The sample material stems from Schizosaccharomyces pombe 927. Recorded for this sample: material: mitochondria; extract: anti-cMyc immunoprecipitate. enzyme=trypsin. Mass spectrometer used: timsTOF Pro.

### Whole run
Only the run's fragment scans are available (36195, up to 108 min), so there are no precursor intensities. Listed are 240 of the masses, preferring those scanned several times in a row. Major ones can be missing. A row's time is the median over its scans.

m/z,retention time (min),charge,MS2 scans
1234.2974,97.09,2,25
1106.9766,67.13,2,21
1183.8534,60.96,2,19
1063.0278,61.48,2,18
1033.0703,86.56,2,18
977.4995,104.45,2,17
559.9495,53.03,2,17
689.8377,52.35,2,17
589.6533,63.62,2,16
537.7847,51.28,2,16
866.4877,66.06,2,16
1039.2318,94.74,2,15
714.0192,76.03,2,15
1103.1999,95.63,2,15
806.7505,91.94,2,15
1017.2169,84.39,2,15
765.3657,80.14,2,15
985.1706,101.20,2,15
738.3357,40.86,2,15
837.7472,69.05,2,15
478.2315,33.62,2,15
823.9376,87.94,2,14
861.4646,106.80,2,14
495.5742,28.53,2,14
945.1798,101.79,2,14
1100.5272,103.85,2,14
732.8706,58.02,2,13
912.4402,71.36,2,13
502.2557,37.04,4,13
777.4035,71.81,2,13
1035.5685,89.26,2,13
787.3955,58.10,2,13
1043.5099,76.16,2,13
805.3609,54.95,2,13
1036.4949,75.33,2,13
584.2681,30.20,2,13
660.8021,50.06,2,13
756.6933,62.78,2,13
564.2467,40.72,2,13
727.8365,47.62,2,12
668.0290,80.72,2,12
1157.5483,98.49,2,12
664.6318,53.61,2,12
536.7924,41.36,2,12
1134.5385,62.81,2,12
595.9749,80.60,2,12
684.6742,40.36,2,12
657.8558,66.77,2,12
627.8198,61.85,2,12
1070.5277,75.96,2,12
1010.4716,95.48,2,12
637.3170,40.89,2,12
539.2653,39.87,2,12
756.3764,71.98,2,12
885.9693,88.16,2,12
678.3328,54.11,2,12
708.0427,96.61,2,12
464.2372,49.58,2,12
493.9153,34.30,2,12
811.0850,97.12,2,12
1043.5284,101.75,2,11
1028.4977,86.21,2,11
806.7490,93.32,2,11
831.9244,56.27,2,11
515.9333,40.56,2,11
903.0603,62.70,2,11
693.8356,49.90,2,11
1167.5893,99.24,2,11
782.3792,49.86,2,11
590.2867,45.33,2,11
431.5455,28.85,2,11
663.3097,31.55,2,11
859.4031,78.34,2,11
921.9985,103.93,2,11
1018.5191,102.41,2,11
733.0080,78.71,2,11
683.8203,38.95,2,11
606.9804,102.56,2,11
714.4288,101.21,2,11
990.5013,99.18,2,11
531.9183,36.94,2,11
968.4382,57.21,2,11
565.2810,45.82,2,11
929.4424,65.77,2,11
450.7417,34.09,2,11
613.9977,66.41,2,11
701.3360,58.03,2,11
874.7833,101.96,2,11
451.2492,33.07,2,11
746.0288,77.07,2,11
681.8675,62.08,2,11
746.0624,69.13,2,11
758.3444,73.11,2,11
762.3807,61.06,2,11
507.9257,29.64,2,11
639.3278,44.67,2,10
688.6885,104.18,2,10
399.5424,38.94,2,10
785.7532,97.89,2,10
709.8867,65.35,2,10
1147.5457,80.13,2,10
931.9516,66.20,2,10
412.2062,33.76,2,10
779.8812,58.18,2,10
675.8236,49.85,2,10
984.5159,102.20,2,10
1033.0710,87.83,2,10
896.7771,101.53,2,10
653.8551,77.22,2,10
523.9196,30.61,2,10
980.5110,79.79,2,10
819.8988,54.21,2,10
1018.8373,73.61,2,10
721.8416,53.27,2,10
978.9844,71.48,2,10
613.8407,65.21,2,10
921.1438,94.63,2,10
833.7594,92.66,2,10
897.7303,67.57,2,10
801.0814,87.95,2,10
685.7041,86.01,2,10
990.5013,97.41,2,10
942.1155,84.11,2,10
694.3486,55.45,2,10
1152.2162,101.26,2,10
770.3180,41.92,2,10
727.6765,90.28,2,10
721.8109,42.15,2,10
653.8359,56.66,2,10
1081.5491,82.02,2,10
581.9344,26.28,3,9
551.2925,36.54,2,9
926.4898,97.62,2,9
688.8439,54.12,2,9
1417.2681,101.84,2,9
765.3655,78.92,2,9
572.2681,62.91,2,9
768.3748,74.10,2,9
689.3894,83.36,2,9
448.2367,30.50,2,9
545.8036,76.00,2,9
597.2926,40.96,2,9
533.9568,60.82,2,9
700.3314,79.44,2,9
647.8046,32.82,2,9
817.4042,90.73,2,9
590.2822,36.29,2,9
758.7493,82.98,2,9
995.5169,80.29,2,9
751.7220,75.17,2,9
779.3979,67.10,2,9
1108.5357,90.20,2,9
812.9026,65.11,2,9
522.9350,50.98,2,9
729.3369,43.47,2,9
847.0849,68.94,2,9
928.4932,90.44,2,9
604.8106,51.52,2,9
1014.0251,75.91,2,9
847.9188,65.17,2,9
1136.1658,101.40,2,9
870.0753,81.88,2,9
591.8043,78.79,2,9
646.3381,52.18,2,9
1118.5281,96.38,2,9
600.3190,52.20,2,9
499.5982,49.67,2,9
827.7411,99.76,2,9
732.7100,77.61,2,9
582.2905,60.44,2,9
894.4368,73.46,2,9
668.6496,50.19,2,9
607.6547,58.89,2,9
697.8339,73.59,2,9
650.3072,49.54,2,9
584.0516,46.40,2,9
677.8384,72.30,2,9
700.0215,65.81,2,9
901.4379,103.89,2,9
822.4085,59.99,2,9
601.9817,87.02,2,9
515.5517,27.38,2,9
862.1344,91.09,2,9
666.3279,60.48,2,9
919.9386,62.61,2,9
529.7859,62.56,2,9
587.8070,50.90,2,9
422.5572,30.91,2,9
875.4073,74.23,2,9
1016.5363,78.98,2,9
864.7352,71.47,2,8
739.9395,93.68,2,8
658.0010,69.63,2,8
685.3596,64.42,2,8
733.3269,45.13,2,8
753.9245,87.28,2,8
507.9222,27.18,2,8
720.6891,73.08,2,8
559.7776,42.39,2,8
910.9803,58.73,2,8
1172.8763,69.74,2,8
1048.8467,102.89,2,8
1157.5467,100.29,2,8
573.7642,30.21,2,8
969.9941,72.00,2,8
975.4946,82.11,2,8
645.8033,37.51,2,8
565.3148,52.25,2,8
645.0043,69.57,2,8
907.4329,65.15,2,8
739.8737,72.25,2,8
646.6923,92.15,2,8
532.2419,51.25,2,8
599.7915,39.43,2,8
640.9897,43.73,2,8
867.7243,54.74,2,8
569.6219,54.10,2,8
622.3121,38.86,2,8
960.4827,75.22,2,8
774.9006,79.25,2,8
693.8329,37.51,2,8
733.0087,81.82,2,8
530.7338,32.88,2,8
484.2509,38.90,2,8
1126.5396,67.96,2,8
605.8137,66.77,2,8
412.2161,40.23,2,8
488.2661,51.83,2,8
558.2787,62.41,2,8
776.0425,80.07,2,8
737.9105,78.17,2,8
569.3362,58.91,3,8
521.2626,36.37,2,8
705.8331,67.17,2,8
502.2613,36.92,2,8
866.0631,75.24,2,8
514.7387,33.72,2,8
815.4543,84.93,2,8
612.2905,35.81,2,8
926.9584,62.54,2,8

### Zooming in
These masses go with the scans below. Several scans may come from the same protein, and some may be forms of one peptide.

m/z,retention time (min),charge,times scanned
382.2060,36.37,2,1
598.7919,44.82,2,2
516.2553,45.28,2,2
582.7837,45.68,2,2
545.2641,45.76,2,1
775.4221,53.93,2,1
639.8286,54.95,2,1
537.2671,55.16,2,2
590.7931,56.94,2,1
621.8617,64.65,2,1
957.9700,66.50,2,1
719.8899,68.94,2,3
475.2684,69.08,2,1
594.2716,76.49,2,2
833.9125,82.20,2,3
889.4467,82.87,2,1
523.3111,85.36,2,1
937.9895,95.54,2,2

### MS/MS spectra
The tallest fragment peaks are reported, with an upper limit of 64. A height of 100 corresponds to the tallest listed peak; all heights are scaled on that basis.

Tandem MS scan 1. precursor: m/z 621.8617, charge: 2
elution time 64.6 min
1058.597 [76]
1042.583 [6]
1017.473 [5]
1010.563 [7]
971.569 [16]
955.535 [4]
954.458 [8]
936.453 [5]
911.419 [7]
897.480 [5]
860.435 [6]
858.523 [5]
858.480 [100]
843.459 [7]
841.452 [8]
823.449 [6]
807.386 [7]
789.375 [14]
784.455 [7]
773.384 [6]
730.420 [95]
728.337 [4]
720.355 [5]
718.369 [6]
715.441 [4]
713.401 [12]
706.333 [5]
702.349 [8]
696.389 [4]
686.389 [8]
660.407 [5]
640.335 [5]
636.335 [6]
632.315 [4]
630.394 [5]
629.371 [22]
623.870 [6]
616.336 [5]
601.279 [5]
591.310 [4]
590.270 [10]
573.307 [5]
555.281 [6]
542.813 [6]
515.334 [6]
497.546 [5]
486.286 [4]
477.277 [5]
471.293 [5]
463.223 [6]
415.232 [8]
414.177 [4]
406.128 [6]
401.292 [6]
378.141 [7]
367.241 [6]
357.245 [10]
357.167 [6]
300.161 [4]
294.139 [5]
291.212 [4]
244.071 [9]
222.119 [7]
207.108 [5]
Sequences that fit:
#1 AISLQTNNLIR 99%
Fragment matches: 367.24 = b4-H2O, 401.29 = y3, 477.28 = y8-H2O^2, 486.29 = y8^2, 515.33 = y4, 629.37 = y5, 713.40 = y6-NH3, 730.42 = y6, 841.45 = y7-NH3, 858.48 = y7, 955.54 = b9, 971.57 = y8, 1058.60 = y9

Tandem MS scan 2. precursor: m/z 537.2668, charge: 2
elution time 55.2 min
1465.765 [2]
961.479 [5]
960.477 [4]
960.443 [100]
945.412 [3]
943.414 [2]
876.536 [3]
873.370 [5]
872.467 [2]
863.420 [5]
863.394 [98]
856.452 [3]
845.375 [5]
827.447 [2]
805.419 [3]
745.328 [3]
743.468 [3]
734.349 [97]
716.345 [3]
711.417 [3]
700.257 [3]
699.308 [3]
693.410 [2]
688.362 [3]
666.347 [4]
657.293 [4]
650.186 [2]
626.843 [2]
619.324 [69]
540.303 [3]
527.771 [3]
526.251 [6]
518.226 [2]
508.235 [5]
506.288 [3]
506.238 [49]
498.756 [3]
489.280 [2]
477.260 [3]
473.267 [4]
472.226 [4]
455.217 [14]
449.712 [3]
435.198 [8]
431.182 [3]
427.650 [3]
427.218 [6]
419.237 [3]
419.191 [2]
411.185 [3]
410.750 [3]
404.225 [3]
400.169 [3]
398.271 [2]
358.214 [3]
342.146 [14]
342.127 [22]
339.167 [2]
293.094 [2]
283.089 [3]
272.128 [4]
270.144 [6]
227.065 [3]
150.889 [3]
Sequences that fit:
#1 LPEDIAMER 99%
Fragment matches: 342.13 = int PED, 427.22 = a4, 435.20 = y3, 455.22 = b4, 506.24 = y4, 526.25 = int PEDIA, 619.32 = y5, 657.29 = int PEDIAM, 716.35 = y6-H2O, 734.35 = y6, 845.38 = y7-H2O, 863.39 = y7, 943.41 = y8-NH3, 960.44 = y8

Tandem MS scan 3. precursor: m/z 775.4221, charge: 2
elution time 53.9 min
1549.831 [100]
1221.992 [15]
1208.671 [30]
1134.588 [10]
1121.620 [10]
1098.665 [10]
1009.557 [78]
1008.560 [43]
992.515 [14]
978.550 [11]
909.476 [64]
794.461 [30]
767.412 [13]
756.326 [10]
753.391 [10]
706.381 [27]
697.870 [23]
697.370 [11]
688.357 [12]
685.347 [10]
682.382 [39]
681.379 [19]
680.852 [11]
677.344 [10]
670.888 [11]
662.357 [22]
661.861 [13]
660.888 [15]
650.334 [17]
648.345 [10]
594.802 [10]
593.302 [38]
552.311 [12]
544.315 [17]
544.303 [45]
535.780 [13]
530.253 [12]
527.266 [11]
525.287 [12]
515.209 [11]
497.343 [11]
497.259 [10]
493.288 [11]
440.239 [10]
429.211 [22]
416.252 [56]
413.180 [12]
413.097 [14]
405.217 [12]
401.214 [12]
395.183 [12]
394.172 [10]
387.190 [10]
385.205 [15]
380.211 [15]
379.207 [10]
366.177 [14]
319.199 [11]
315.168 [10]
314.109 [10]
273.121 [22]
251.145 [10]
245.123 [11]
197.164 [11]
Sequences that fit:
#1 GVANSIVDIHQPTAK 99%
Fragment matches: 273.12 = int ANS, 315.17 = int NSI, 319.20 = y3, 366.18 = int DIH, 401.21 = a5, 416.25 = y4, 429.21 = b5, 544.32 = y5, 552.31 = y10-H2O^2, 661.86 = y12^2, 681.38 = y6, 688.36 = y13-H2O^2, 697.37 = y13^2, 794.46 = y7, 909.48 = y8, 1008.56 = y9, 1121.62 = y10, 1134.59 = b11, 1208.67 = y11, 1549.83 = prec

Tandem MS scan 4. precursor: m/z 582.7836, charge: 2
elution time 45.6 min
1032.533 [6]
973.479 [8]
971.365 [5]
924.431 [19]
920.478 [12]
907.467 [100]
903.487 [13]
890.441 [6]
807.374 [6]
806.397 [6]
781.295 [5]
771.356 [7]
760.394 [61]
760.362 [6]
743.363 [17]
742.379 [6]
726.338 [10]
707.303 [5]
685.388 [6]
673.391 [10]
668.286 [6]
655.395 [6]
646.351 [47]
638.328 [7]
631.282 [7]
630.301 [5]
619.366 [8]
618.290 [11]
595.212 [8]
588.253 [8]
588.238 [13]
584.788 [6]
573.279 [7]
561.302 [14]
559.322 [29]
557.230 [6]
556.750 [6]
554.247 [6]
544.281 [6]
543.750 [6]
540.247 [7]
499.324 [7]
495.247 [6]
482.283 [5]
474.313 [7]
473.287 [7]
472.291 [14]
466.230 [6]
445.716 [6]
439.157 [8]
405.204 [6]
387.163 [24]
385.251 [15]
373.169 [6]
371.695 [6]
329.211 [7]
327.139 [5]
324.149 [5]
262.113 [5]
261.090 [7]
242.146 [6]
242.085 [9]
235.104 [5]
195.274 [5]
Sequences that fit:
#1 EQFNSSSIPR 99%
Fragment matches: 371.70 = y7-H2O^2, 385.25 = y3, 387.16 = b3-H2O, 445.72 = y8-NH3^2, 472.29 = y4, 559.32 = y5, 588.24 = b5-H2O, 646.35 = y6, 742.38 = y7-H2O, 743.36 = y7-NH3, 760.39 = y7, 890.44 = y8-NH3, 907.47 = y8

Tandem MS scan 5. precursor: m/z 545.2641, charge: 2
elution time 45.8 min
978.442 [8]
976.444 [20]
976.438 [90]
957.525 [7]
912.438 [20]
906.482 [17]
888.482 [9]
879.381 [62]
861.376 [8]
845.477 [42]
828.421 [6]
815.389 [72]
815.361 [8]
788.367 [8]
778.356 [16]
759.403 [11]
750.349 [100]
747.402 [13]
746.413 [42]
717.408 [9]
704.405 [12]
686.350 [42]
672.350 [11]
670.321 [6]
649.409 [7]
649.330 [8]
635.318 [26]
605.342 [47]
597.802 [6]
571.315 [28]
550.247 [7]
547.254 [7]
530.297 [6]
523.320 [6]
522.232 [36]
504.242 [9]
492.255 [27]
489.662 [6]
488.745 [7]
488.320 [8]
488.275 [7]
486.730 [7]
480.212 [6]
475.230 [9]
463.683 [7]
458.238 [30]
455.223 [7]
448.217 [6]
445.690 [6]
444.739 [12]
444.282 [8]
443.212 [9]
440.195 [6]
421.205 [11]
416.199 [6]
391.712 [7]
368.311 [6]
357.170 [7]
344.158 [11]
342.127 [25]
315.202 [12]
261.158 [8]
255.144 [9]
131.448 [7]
Against scan 2, the neutral mass is about 15.99 Da heavier. Moved by the same mass: scan 2's y4 to 522.23, y5 to 635.32, y6 to 750.35, y7 to 879.38, y8 to 976.44.
Sequences that fit:
#1 LPEDIAM(+15.99)ER 99%
Fragment matches: 342.13 = int PED, 440.20 = y7^2, 458.24 = y4-CH4SO, 480.21 = y8-NH3^2, 522.23 = y4, 571.32 = y5-CH4SO, 635.32 = y5, 750.35 = y6, 815.39 = y7-CH4SO, 861.38 = y7-H2O, 879.38 = y7, 912.44 = y8-CH4SO, 976.44 = y8

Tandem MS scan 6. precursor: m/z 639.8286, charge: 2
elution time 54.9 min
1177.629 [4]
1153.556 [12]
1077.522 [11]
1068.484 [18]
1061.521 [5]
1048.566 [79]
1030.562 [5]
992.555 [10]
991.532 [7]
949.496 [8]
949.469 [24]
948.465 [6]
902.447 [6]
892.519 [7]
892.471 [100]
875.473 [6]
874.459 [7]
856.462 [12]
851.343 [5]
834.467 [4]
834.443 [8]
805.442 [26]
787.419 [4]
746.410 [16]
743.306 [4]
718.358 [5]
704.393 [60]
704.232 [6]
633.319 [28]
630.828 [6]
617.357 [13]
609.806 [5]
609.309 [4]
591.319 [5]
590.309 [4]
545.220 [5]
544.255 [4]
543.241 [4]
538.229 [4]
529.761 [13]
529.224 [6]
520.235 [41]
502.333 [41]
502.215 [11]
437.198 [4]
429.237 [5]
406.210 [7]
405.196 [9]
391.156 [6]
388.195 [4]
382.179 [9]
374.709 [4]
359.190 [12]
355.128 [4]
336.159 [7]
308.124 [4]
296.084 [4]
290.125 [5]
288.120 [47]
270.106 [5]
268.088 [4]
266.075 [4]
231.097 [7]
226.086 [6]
Sequences that fit:
#1 TEGVSTSDLITR 99%
Fragment matches: 231.10 = b2, 270.11 = b3-H2O, 288.12 = b3, 429.24 = int SDLI, 502.33 = y4, 617.36 = y5, 630.83 = prec-H2O^2, 704.39 = y6, 787.42 = y7-H2O, 805.44 = y7, 874.46 = y8-H2O, 892.47 = y8, 991.53 = y9, 1030.56 = y10-H2O, 1048.57 = y10, 1177.63 = y11

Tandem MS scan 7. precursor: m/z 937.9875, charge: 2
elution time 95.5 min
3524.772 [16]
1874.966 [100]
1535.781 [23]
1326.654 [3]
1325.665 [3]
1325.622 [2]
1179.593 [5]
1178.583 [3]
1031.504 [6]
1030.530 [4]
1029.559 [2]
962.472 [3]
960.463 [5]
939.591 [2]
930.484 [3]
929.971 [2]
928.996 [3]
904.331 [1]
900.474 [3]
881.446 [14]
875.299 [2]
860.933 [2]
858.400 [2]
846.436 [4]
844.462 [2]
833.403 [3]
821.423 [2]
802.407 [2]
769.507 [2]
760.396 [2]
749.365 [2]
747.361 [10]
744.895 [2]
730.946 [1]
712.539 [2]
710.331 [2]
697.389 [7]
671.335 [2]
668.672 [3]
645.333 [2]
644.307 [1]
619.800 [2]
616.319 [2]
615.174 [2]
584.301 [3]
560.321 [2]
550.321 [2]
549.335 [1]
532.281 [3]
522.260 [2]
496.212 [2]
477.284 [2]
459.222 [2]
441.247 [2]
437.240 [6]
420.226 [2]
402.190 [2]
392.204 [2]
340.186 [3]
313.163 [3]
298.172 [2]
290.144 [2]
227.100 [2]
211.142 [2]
Sequences that fit:
#1 IPEPLFFANVSQLEDR 99%
Fragment matches: 211.14 = b2, 290.14 = y2, 340.19 = b3, 437.24 = b4, 532.28 = y4, 550.32 = b5, 697.39 = b6, 747.36 = y6, 844.46 = b7, 846.44 = y7, 881.45 = y15^2, 929.00 = prec-H2O^2, 960.46 = y8, 1029.56 = b9, 1031.50 = y9, 1178.58 = y10, 1325.67 = y11, 1326.65 = b12-NH3, 1535.78 = y13, 1874.97 = prec

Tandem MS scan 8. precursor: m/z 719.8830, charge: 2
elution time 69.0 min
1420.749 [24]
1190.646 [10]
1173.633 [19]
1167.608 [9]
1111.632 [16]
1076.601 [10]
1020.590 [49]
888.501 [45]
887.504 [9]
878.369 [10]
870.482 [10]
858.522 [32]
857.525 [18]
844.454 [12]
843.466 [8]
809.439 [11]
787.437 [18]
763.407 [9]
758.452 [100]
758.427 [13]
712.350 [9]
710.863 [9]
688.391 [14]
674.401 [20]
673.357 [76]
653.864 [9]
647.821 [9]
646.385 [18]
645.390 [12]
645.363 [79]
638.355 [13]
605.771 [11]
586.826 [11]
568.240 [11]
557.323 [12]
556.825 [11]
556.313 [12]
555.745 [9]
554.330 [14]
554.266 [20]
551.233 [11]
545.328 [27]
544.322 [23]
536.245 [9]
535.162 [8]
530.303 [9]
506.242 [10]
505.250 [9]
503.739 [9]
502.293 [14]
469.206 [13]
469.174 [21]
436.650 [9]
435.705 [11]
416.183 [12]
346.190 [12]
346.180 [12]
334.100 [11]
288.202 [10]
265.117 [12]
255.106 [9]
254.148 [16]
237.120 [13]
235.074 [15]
Sequences that fit:
#1 IASM(+15.99)YVLTVVGNR 90%
Fragment matches: 254.15 = b3-H2O, 346.18 = y3, 469.17 = int ASM(+15.99)Y, 544.32 = y5, 645.36 = y6, 758.45 = y7, 857.53 = y8, 1020.59 = y9, 1167.61 = y10, 1190.65 = y11-CH4SO

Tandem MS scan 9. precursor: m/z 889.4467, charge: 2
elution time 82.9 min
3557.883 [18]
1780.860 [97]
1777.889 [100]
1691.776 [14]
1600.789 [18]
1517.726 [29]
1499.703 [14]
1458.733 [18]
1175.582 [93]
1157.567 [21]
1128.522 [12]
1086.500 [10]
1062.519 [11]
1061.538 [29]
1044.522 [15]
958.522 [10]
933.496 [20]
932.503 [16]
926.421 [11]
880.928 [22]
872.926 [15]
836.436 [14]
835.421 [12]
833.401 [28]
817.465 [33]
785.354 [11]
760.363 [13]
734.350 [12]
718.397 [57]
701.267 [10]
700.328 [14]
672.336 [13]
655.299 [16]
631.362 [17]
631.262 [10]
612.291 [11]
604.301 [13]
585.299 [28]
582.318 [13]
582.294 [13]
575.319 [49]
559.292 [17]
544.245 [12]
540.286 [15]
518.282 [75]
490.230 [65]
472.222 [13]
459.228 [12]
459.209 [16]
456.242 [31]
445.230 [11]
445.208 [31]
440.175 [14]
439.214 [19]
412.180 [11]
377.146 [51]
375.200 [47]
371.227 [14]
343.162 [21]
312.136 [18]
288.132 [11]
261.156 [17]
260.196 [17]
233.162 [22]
Sequences that fit:
#1 LFNDINEDVSIEELK 99%
Fragment matches: 233.16 = a2, 260.20 = y2, 261.16 = b2, 343.16 = int NDI, 371.23 = y3-H2O, 375.20 = b3, 377.15 = int FND, 459.21 = int SIEE, 472.22 = b4-H2O, 490.23 = b4, 518.28 = y4, 585.30 = b5-H2O, 631.36 = y5, 700.33 = b6-NH3, 718.40 = y6, 817.47 = y7, 880.93 = prec-NH3^2, 932.50 = y8, 1044.52 = y9-NH3, 1061.54 = y9, 1157.57 = y10-H2O, 1175.58 = y10, 1499.70 = y13-H2O, 1517.73 = y13, 1777.89 = prec

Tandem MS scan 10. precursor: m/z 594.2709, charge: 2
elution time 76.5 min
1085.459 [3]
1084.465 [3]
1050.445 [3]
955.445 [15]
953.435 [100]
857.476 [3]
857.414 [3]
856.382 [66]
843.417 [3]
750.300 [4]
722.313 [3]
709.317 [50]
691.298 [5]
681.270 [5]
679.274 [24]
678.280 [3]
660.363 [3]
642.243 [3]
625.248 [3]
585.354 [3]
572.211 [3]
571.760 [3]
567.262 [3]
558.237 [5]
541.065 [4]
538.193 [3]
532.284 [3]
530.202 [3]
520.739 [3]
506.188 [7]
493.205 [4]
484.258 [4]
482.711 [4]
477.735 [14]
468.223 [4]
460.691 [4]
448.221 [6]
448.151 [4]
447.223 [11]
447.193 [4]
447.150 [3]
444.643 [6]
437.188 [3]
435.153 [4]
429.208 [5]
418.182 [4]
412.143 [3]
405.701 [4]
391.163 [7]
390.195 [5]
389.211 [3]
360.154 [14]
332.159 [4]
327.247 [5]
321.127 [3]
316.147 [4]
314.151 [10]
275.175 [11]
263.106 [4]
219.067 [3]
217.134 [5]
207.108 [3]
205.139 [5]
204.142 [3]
Sequences that fit:
#1 FSPFDFGDAGK 99%
Fragment matches: 275.18 = y3, 314.15 = b3-H2O, 332.16 = b3, 360.15 = int PFD, 390.20 = y4, 391.16 = int FGDA, 429.21 = y5-H2O, 435.15 = int DFGD, 447.22 = y5, 468.22 = y9-H2O^2, 520.74 = y10^2, 679.27 = int PFDFGD, 691.30 = y7-H2O, 709.32 = y7, 856.38 = y8, 953.44 = y9

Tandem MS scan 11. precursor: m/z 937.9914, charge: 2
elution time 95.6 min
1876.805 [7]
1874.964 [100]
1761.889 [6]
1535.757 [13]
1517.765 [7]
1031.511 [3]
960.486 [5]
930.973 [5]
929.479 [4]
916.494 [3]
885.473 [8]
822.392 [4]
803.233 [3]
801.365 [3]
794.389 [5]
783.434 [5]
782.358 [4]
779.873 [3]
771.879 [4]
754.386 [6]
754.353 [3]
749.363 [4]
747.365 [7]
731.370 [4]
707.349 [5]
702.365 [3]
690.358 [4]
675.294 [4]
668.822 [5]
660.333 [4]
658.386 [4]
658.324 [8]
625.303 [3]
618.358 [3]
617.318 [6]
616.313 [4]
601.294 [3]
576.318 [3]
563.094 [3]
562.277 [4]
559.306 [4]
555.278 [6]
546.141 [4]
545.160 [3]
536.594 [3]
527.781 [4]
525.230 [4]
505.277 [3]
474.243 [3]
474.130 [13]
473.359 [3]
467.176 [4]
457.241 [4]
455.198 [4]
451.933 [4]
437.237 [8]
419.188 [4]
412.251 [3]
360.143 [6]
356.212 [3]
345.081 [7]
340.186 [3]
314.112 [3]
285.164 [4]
The same precursor as scan 7 and at about the same time. The peaks in common include scan 7's b3, b4, y6, y9 and y13.
Sequences that fit:
#1 IPEPLFFANVSQLEDR 99%
Fragment matches: 340.19 = b3, 419.19 = y3, 437.24 = b4, 660.33 = y5, 747.37 = y6, 929.48 = prec-NH3^2, 960.49 = y8, 1031.51 = y9, 1517.77 = y13-H2O, 1535.76 = y13, 1761.89 = y15, 1874.96 = prec

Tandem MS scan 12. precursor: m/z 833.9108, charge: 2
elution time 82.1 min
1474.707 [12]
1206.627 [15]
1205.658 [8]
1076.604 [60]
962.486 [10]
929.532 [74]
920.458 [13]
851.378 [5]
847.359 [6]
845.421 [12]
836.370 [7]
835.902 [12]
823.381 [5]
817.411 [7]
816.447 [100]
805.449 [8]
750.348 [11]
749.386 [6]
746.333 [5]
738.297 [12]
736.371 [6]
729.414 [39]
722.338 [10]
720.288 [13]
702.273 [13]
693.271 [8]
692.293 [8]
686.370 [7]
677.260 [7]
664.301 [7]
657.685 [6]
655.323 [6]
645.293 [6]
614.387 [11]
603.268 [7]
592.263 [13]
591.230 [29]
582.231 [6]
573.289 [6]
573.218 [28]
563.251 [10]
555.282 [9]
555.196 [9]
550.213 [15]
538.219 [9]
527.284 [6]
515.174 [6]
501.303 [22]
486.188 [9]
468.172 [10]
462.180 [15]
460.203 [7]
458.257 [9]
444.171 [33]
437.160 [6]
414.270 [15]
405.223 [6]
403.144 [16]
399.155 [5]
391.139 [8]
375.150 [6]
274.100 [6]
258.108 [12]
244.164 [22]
Sequences that fit:
#1 STSDAEFLSDISGIPK 99%
Fragment matches: 244.16 = y2, 258.11 = b3-H2O, 375.15 = int TSDA, 391.14 = b4, 403.14 = int SDAE, 414.27 = y4, 444.17 = b5-H2O, 462.18 = b5, 501.30 = y5, 573.22 = b6-H2O, 591.23 = b6, 614.39 = y6, 720.29 = b7-H2O, 729.41 = y7, 738.30 = b7, 816.45 = y8, 823.38 = a8, 851.38 = b8, 929.53 = y9, 1076.60 = y10, 1205.66 = y11

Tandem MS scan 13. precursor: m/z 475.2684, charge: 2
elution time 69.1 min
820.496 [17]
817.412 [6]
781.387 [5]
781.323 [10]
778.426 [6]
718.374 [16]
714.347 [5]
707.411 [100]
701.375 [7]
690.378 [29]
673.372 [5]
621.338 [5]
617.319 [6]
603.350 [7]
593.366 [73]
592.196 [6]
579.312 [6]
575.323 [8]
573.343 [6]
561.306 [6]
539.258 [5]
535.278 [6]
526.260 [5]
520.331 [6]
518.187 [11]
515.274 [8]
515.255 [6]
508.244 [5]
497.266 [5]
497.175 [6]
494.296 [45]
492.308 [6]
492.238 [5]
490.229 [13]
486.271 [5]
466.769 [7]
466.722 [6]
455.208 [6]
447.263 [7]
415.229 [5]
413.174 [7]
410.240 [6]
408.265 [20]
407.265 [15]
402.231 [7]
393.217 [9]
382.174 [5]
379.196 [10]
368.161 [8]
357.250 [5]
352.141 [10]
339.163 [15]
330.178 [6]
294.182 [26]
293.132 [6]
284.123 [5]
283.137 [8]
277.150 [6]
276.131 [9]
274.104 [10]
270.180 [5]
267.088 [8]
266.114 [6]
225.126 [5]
Sequences that fit:
#1 ELNVSLFK 99%
Fragment matches: 225.13 = b2-H2O, 294.18 = y2, 339.16 = b3-H2O, 402.23 = y7-NH3^2, 407.27 = y3, 447.26 = int VSLF, 494.30 = y4, 526.26 = b5-NH3, 593.37 = y5, 690.38 = y6-NH3, 707.41 = y6, 820.50 = y7

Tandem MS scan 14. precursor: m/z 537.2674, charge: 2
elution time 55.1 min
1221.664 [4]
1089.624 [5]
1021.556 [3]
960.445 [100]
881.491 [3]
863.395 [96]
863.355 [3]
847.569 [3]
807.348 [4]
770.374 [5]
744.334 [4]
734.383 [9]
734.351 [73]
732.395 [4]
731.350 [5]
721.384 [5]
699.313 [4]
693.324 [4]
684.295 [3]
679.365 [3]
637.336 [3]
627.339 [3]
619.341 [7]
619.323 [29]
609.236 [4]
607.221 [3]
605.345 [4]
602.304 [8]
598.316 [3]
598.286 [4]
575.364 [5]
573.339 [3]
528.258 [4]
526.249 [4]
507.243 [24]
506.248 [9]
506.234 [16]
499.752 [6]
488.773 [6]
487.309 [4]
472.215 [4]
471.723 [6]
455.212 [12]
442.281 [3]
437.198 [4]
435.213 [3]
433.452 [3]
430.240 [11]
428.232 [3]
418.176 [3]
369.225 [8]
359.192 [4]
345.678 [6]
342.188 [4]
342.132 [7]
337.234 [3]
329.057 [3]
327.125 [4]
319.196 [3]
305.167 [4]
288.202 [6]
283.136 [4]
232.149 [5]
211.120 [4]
Same precursor as scan 2 and at about the same time. The peaks in common include scan 2's b4, y4, y5, y6, y7 and y8.
Sequences that fit:
#1 LPEDIAMER 99%
Fragment matches: 342.13 = int PED, 418.18 = y3-NH3, 437.20 = b4-H2O, 455.21 = b4, 471.72 = y8-H2O^2, 472.22 = y8-NH3^2, 506.23 = y4, 526.25 = int PEDIA, 528.26 = prec-H2O^2, 602.30 = y5-NH3, 619.32 = y5, 734.35 = y6, 770.37 = b7, 863.40 = y7, 960.45 = y8

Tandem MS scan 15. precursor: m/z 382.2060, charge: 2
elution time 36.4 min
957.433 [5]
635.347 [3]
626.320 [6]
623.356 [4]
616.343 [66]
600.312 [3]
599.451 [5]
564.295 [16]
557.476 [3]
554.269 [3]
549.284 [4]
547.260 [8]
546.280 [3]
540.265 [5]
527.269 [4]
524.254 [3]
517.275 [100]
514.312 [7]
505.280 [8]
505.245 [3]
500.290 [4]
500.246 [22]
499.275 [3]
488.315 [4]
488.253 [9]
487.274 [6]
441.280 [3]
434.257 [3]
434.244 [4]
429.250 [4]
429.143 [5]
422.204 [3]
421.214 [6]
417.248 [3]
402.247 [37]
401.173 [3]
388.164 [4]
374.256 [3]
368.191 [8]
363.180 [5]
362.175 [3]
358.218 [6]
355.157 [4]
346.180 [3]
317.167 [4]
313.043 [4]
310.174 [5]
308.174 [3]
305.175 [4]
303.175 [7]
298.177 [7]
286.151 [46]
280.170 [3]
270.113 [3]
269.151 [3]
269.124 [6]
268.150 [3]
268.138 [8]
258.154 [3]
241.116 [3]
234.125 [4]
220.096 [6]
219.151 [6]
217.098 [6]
Sequences that fit: no peptide assigned

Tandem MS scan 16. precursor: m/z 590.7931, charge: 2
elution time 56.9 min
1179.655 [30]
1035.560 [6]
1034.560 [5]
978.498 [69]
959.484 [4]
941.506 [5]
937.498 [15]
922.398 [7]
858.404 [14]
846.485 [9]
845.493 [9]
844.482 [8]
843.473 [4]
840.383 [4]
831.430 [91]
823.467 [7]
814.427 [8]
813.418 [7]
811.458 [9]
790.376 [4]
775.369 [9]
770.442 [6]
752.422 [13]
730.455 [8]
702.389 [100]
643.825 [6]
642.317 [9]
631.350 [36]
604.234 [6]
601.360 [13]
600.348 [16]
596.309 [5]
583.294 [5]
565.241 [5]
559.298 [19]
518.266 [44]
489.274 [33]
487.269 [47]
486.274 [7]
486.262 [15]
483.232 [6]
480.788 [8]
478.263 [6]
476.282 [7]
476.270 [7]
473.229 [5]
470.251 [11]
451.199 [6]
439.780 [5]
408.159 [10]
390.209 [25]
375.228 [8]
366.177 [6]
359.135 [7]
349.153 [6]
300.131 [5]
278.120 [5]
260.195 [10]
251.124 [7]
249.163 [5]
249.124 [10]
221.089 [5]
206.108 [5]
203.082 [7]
Sequences that fit:
#1 AMFEALQSQR 99%
Fragment matches: 203.08 = b2, 390.21 = y3, 408.16 = int MFE, 518.27 = y4, 631.35 = y5, 702.39 = y6, 813.42 = y7-H2O, 814.43 = y7-H2O iso1, 831.43 = y7, 978.50 = y8
Probably co-isolated: M(+15.99)PNAYLTDLK (2+), giving 260.20 = y2, 359.14 = b3, 476.27 = y4, 752.42 = y6, 922.40 = b8, 937.50 = y8

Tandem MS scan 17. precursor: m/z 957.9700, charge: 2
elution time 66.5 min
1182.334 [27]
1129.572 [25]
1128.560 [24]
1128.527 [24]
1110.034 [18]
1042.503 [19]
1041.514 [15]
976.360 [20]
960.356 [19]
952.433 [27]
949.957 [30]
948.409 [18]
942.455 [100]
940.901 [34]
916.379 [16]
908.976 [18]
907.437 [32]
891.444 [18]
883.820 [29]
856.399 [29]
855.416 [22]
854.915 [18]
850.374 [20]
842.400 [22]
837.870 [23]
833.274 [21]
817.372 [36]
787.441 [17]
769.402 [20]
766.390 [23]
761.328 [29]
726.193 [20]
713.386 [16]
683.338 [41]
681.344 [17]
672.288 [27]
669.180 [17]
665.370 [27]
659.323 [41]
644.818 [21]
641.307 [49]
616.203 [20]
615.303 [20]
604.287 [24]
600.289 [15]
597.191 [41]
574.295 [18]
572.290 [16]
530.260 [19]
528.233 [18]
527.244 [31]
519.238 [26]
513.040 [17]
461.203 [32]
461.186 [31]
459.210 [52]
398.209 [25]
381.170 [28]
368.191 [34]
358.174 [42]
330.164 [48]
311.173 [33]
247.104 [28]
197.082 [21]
Sequences that fit:
#1 SLEEISQSVSPVEEEPR 99%
Fragment matches: 330.16 = b3, 459.21 = b4, 530.26 = y4, 572.29 = b5, 641.31 = b6-H2O, 659.32 = b6, 855.42 = y7, 856.40 = b8-H2O, 942.46 = y8, 1041.51 = y9, 1042.50 = b10-H2O, 1128.56 = y10, 1129.57 = y10 iso1

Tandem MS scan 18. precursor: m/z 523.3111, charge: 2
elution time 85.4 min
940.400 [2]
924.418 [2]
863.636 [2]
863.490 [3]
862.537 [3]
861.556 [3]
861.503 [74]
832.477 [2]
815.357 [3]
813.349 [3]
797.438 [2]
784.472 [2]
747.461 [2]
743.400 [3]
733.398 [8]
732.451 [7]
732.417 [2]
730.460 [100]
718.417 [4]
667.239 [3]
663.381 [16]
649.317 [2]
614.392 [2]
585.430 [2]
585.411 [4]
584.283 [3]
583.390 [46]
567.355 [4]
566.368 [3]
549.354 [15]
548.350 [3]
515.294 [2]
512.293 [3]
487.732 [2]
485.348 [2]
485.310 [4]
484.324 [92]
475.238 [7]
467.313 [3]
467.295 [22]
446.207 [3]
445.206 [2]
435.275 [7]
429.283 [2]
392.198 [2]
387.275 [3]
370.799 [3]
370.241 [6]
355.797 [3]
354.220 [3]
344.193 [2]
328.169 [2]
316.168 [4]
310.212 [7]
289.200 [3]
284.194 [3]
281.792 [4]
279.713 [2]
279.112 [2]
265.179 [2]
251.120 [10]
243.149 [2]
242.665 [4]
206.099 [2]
Sequences that fit:
#1 ALMFVPLVR 99%
Fragment matches: 242.67 = y4^2, 310.21 = int VPL, 316.17 = b3, 370.24 = y3-NH3, 387.28 = y3, 392.20 = int LMF, 467.30 = y4-NH3, 475.24 = int MFVP, 484.32 = y4, 566.37 = y5-NH3, 583.39 = y5, 730.46 = y6, 861.50 = y7

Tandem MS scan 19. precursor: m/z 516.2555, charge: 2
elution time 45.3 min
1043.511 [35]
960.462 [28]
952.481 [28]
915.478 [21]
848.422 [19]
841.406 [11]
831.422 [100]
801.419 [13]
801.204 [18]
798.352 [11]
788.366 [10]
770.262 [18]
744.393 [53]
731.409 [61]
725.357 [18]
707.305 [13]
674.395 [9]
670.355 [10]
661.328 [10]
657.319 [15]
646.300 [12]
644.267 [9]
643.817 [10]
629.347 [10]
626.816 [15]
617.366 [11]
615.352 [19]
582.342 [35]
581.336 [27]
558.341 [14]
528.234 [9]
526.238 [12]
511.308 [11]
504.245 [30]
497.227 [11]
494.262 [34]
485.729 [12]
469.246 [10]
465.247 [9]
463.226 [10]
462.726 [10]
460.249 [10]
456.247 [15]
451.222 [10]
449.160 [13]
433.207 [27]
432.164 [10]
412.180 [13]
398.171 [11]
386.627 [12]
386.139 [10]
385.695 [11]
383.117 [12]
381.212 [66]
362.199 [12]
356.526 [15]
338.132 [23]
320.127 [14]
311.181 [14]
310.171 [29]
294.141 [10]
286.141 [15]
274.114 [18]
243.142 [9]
Sequences that fit:
#1 AESYSLAYK 99%
Fragment matches: 310.17 = y2, 338.13 = int SYS, 381.21 = y3, 581.34 = y5, 744.39 = y6, 831.42 = y7, 960.46 = y8

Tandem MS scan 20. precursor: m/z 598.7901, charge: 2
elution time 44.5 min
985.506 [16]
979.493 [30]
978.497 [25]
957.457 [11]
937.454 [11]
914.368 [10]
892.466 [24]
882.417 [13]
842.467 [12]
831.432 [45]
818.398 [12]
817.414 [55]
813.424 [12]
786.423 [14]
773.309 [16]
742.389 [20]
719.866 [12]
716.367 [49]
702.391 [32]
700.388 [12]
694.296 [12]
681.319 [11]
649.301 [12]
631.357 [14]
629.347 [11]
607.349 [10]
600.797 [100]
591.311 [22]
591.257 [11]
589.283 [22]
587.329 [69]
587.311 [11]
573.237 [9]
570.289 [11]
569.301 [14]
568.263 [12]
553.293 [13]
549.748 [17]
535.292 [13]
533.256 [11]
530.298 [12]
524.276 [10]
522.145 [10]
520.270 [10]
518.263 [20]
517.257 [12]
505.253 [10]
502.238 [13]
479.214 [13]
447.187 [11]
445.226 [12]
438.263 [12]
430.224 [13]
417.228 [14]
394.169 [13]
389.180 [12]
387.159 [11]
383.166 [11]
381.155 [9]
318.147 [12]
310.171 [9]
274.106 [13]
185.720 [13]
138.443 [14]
Compared with scan 16, this peptide measures about 15.99 Da heavier. Recurring here: scan 16's y4, y5, y6, y7 and y8.
Sequences that fit:
#1 AM(+15.99)FEALQSQR 90%
Fragment matches: 518.26 = y4, 631.36 = y5, 702.39 = y6, 813.42 = y7-H2O, 831.43 = y7, 978.50 = y8, 979.49 = y8 iso1

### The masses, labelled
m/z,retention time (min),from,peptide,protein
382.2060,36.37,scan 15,unknown,-
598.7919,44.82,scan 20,AM(+15.99)FEALQSQR,mrp5
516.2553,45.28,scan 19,AESYSLAYK,mrp5
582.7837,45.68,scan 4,EQFNSSSIPR,mrp5
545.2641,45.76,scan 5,LPEDIAM(+15.99)ER,mrp5
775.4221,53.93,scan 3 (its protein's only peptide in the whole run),GVANSIVDIHQPTAK,mug70 (rests on one peptide)
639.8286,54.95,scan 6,TEGVSTSDLITR,SPCC1827.02c
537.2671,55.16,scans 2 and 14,LPEDIAMER,mrp5
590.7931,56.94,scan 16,AMFEALQSQR,mrp5
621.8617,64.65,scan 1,AISLQTNNLIR,SPCC320.05
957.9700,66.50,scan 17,SLEEISQSVSPVEEEPR,SPCC1827.02c
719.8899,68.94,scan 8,IASM(+15.99)YVLTVVGNR,mrp5
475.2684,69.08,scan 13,ELNVSLFK,SPCC1827.02c
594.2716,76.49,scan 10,FSPFDFGDAGK,mrp5
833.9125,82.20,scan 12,STSDAEFLSDISGIPK,mrp5
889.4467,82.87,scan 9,LFNDINEDVSIEELK,mrp5
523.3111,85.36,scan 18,ALMFVPLVR,mrp5
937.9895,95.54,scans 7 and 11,IPEPLFFANVSQLEDR,SPCC320.05

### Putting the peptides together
- Scans 1, 7 and 11: 2 peptides of Probable sulfate permease C320.05 (SPCC320.05, O59782). These scans cover residues 353-363 and 547-562 of its 667 residues.
- Scans 2, 4, 5, 8, 9, 10, 12, 14, 16, 18, 19 and 20: 9 peptides of Small ribosomal subunit protein uS5m (mrp5, Q10234). These scans cover residues 60-69, 95-109, 193-219, 224-232, 244-256, 267-275 and 354-372 of its 387 residues.
- Scans 6, 13 and 17: 3 peptides of Probable choline-phosphate cytidylyltransferase (SPCC1827.02c, O74975). These scans cover residues 62-78, 222-233 and 254-261 of its 362 residues.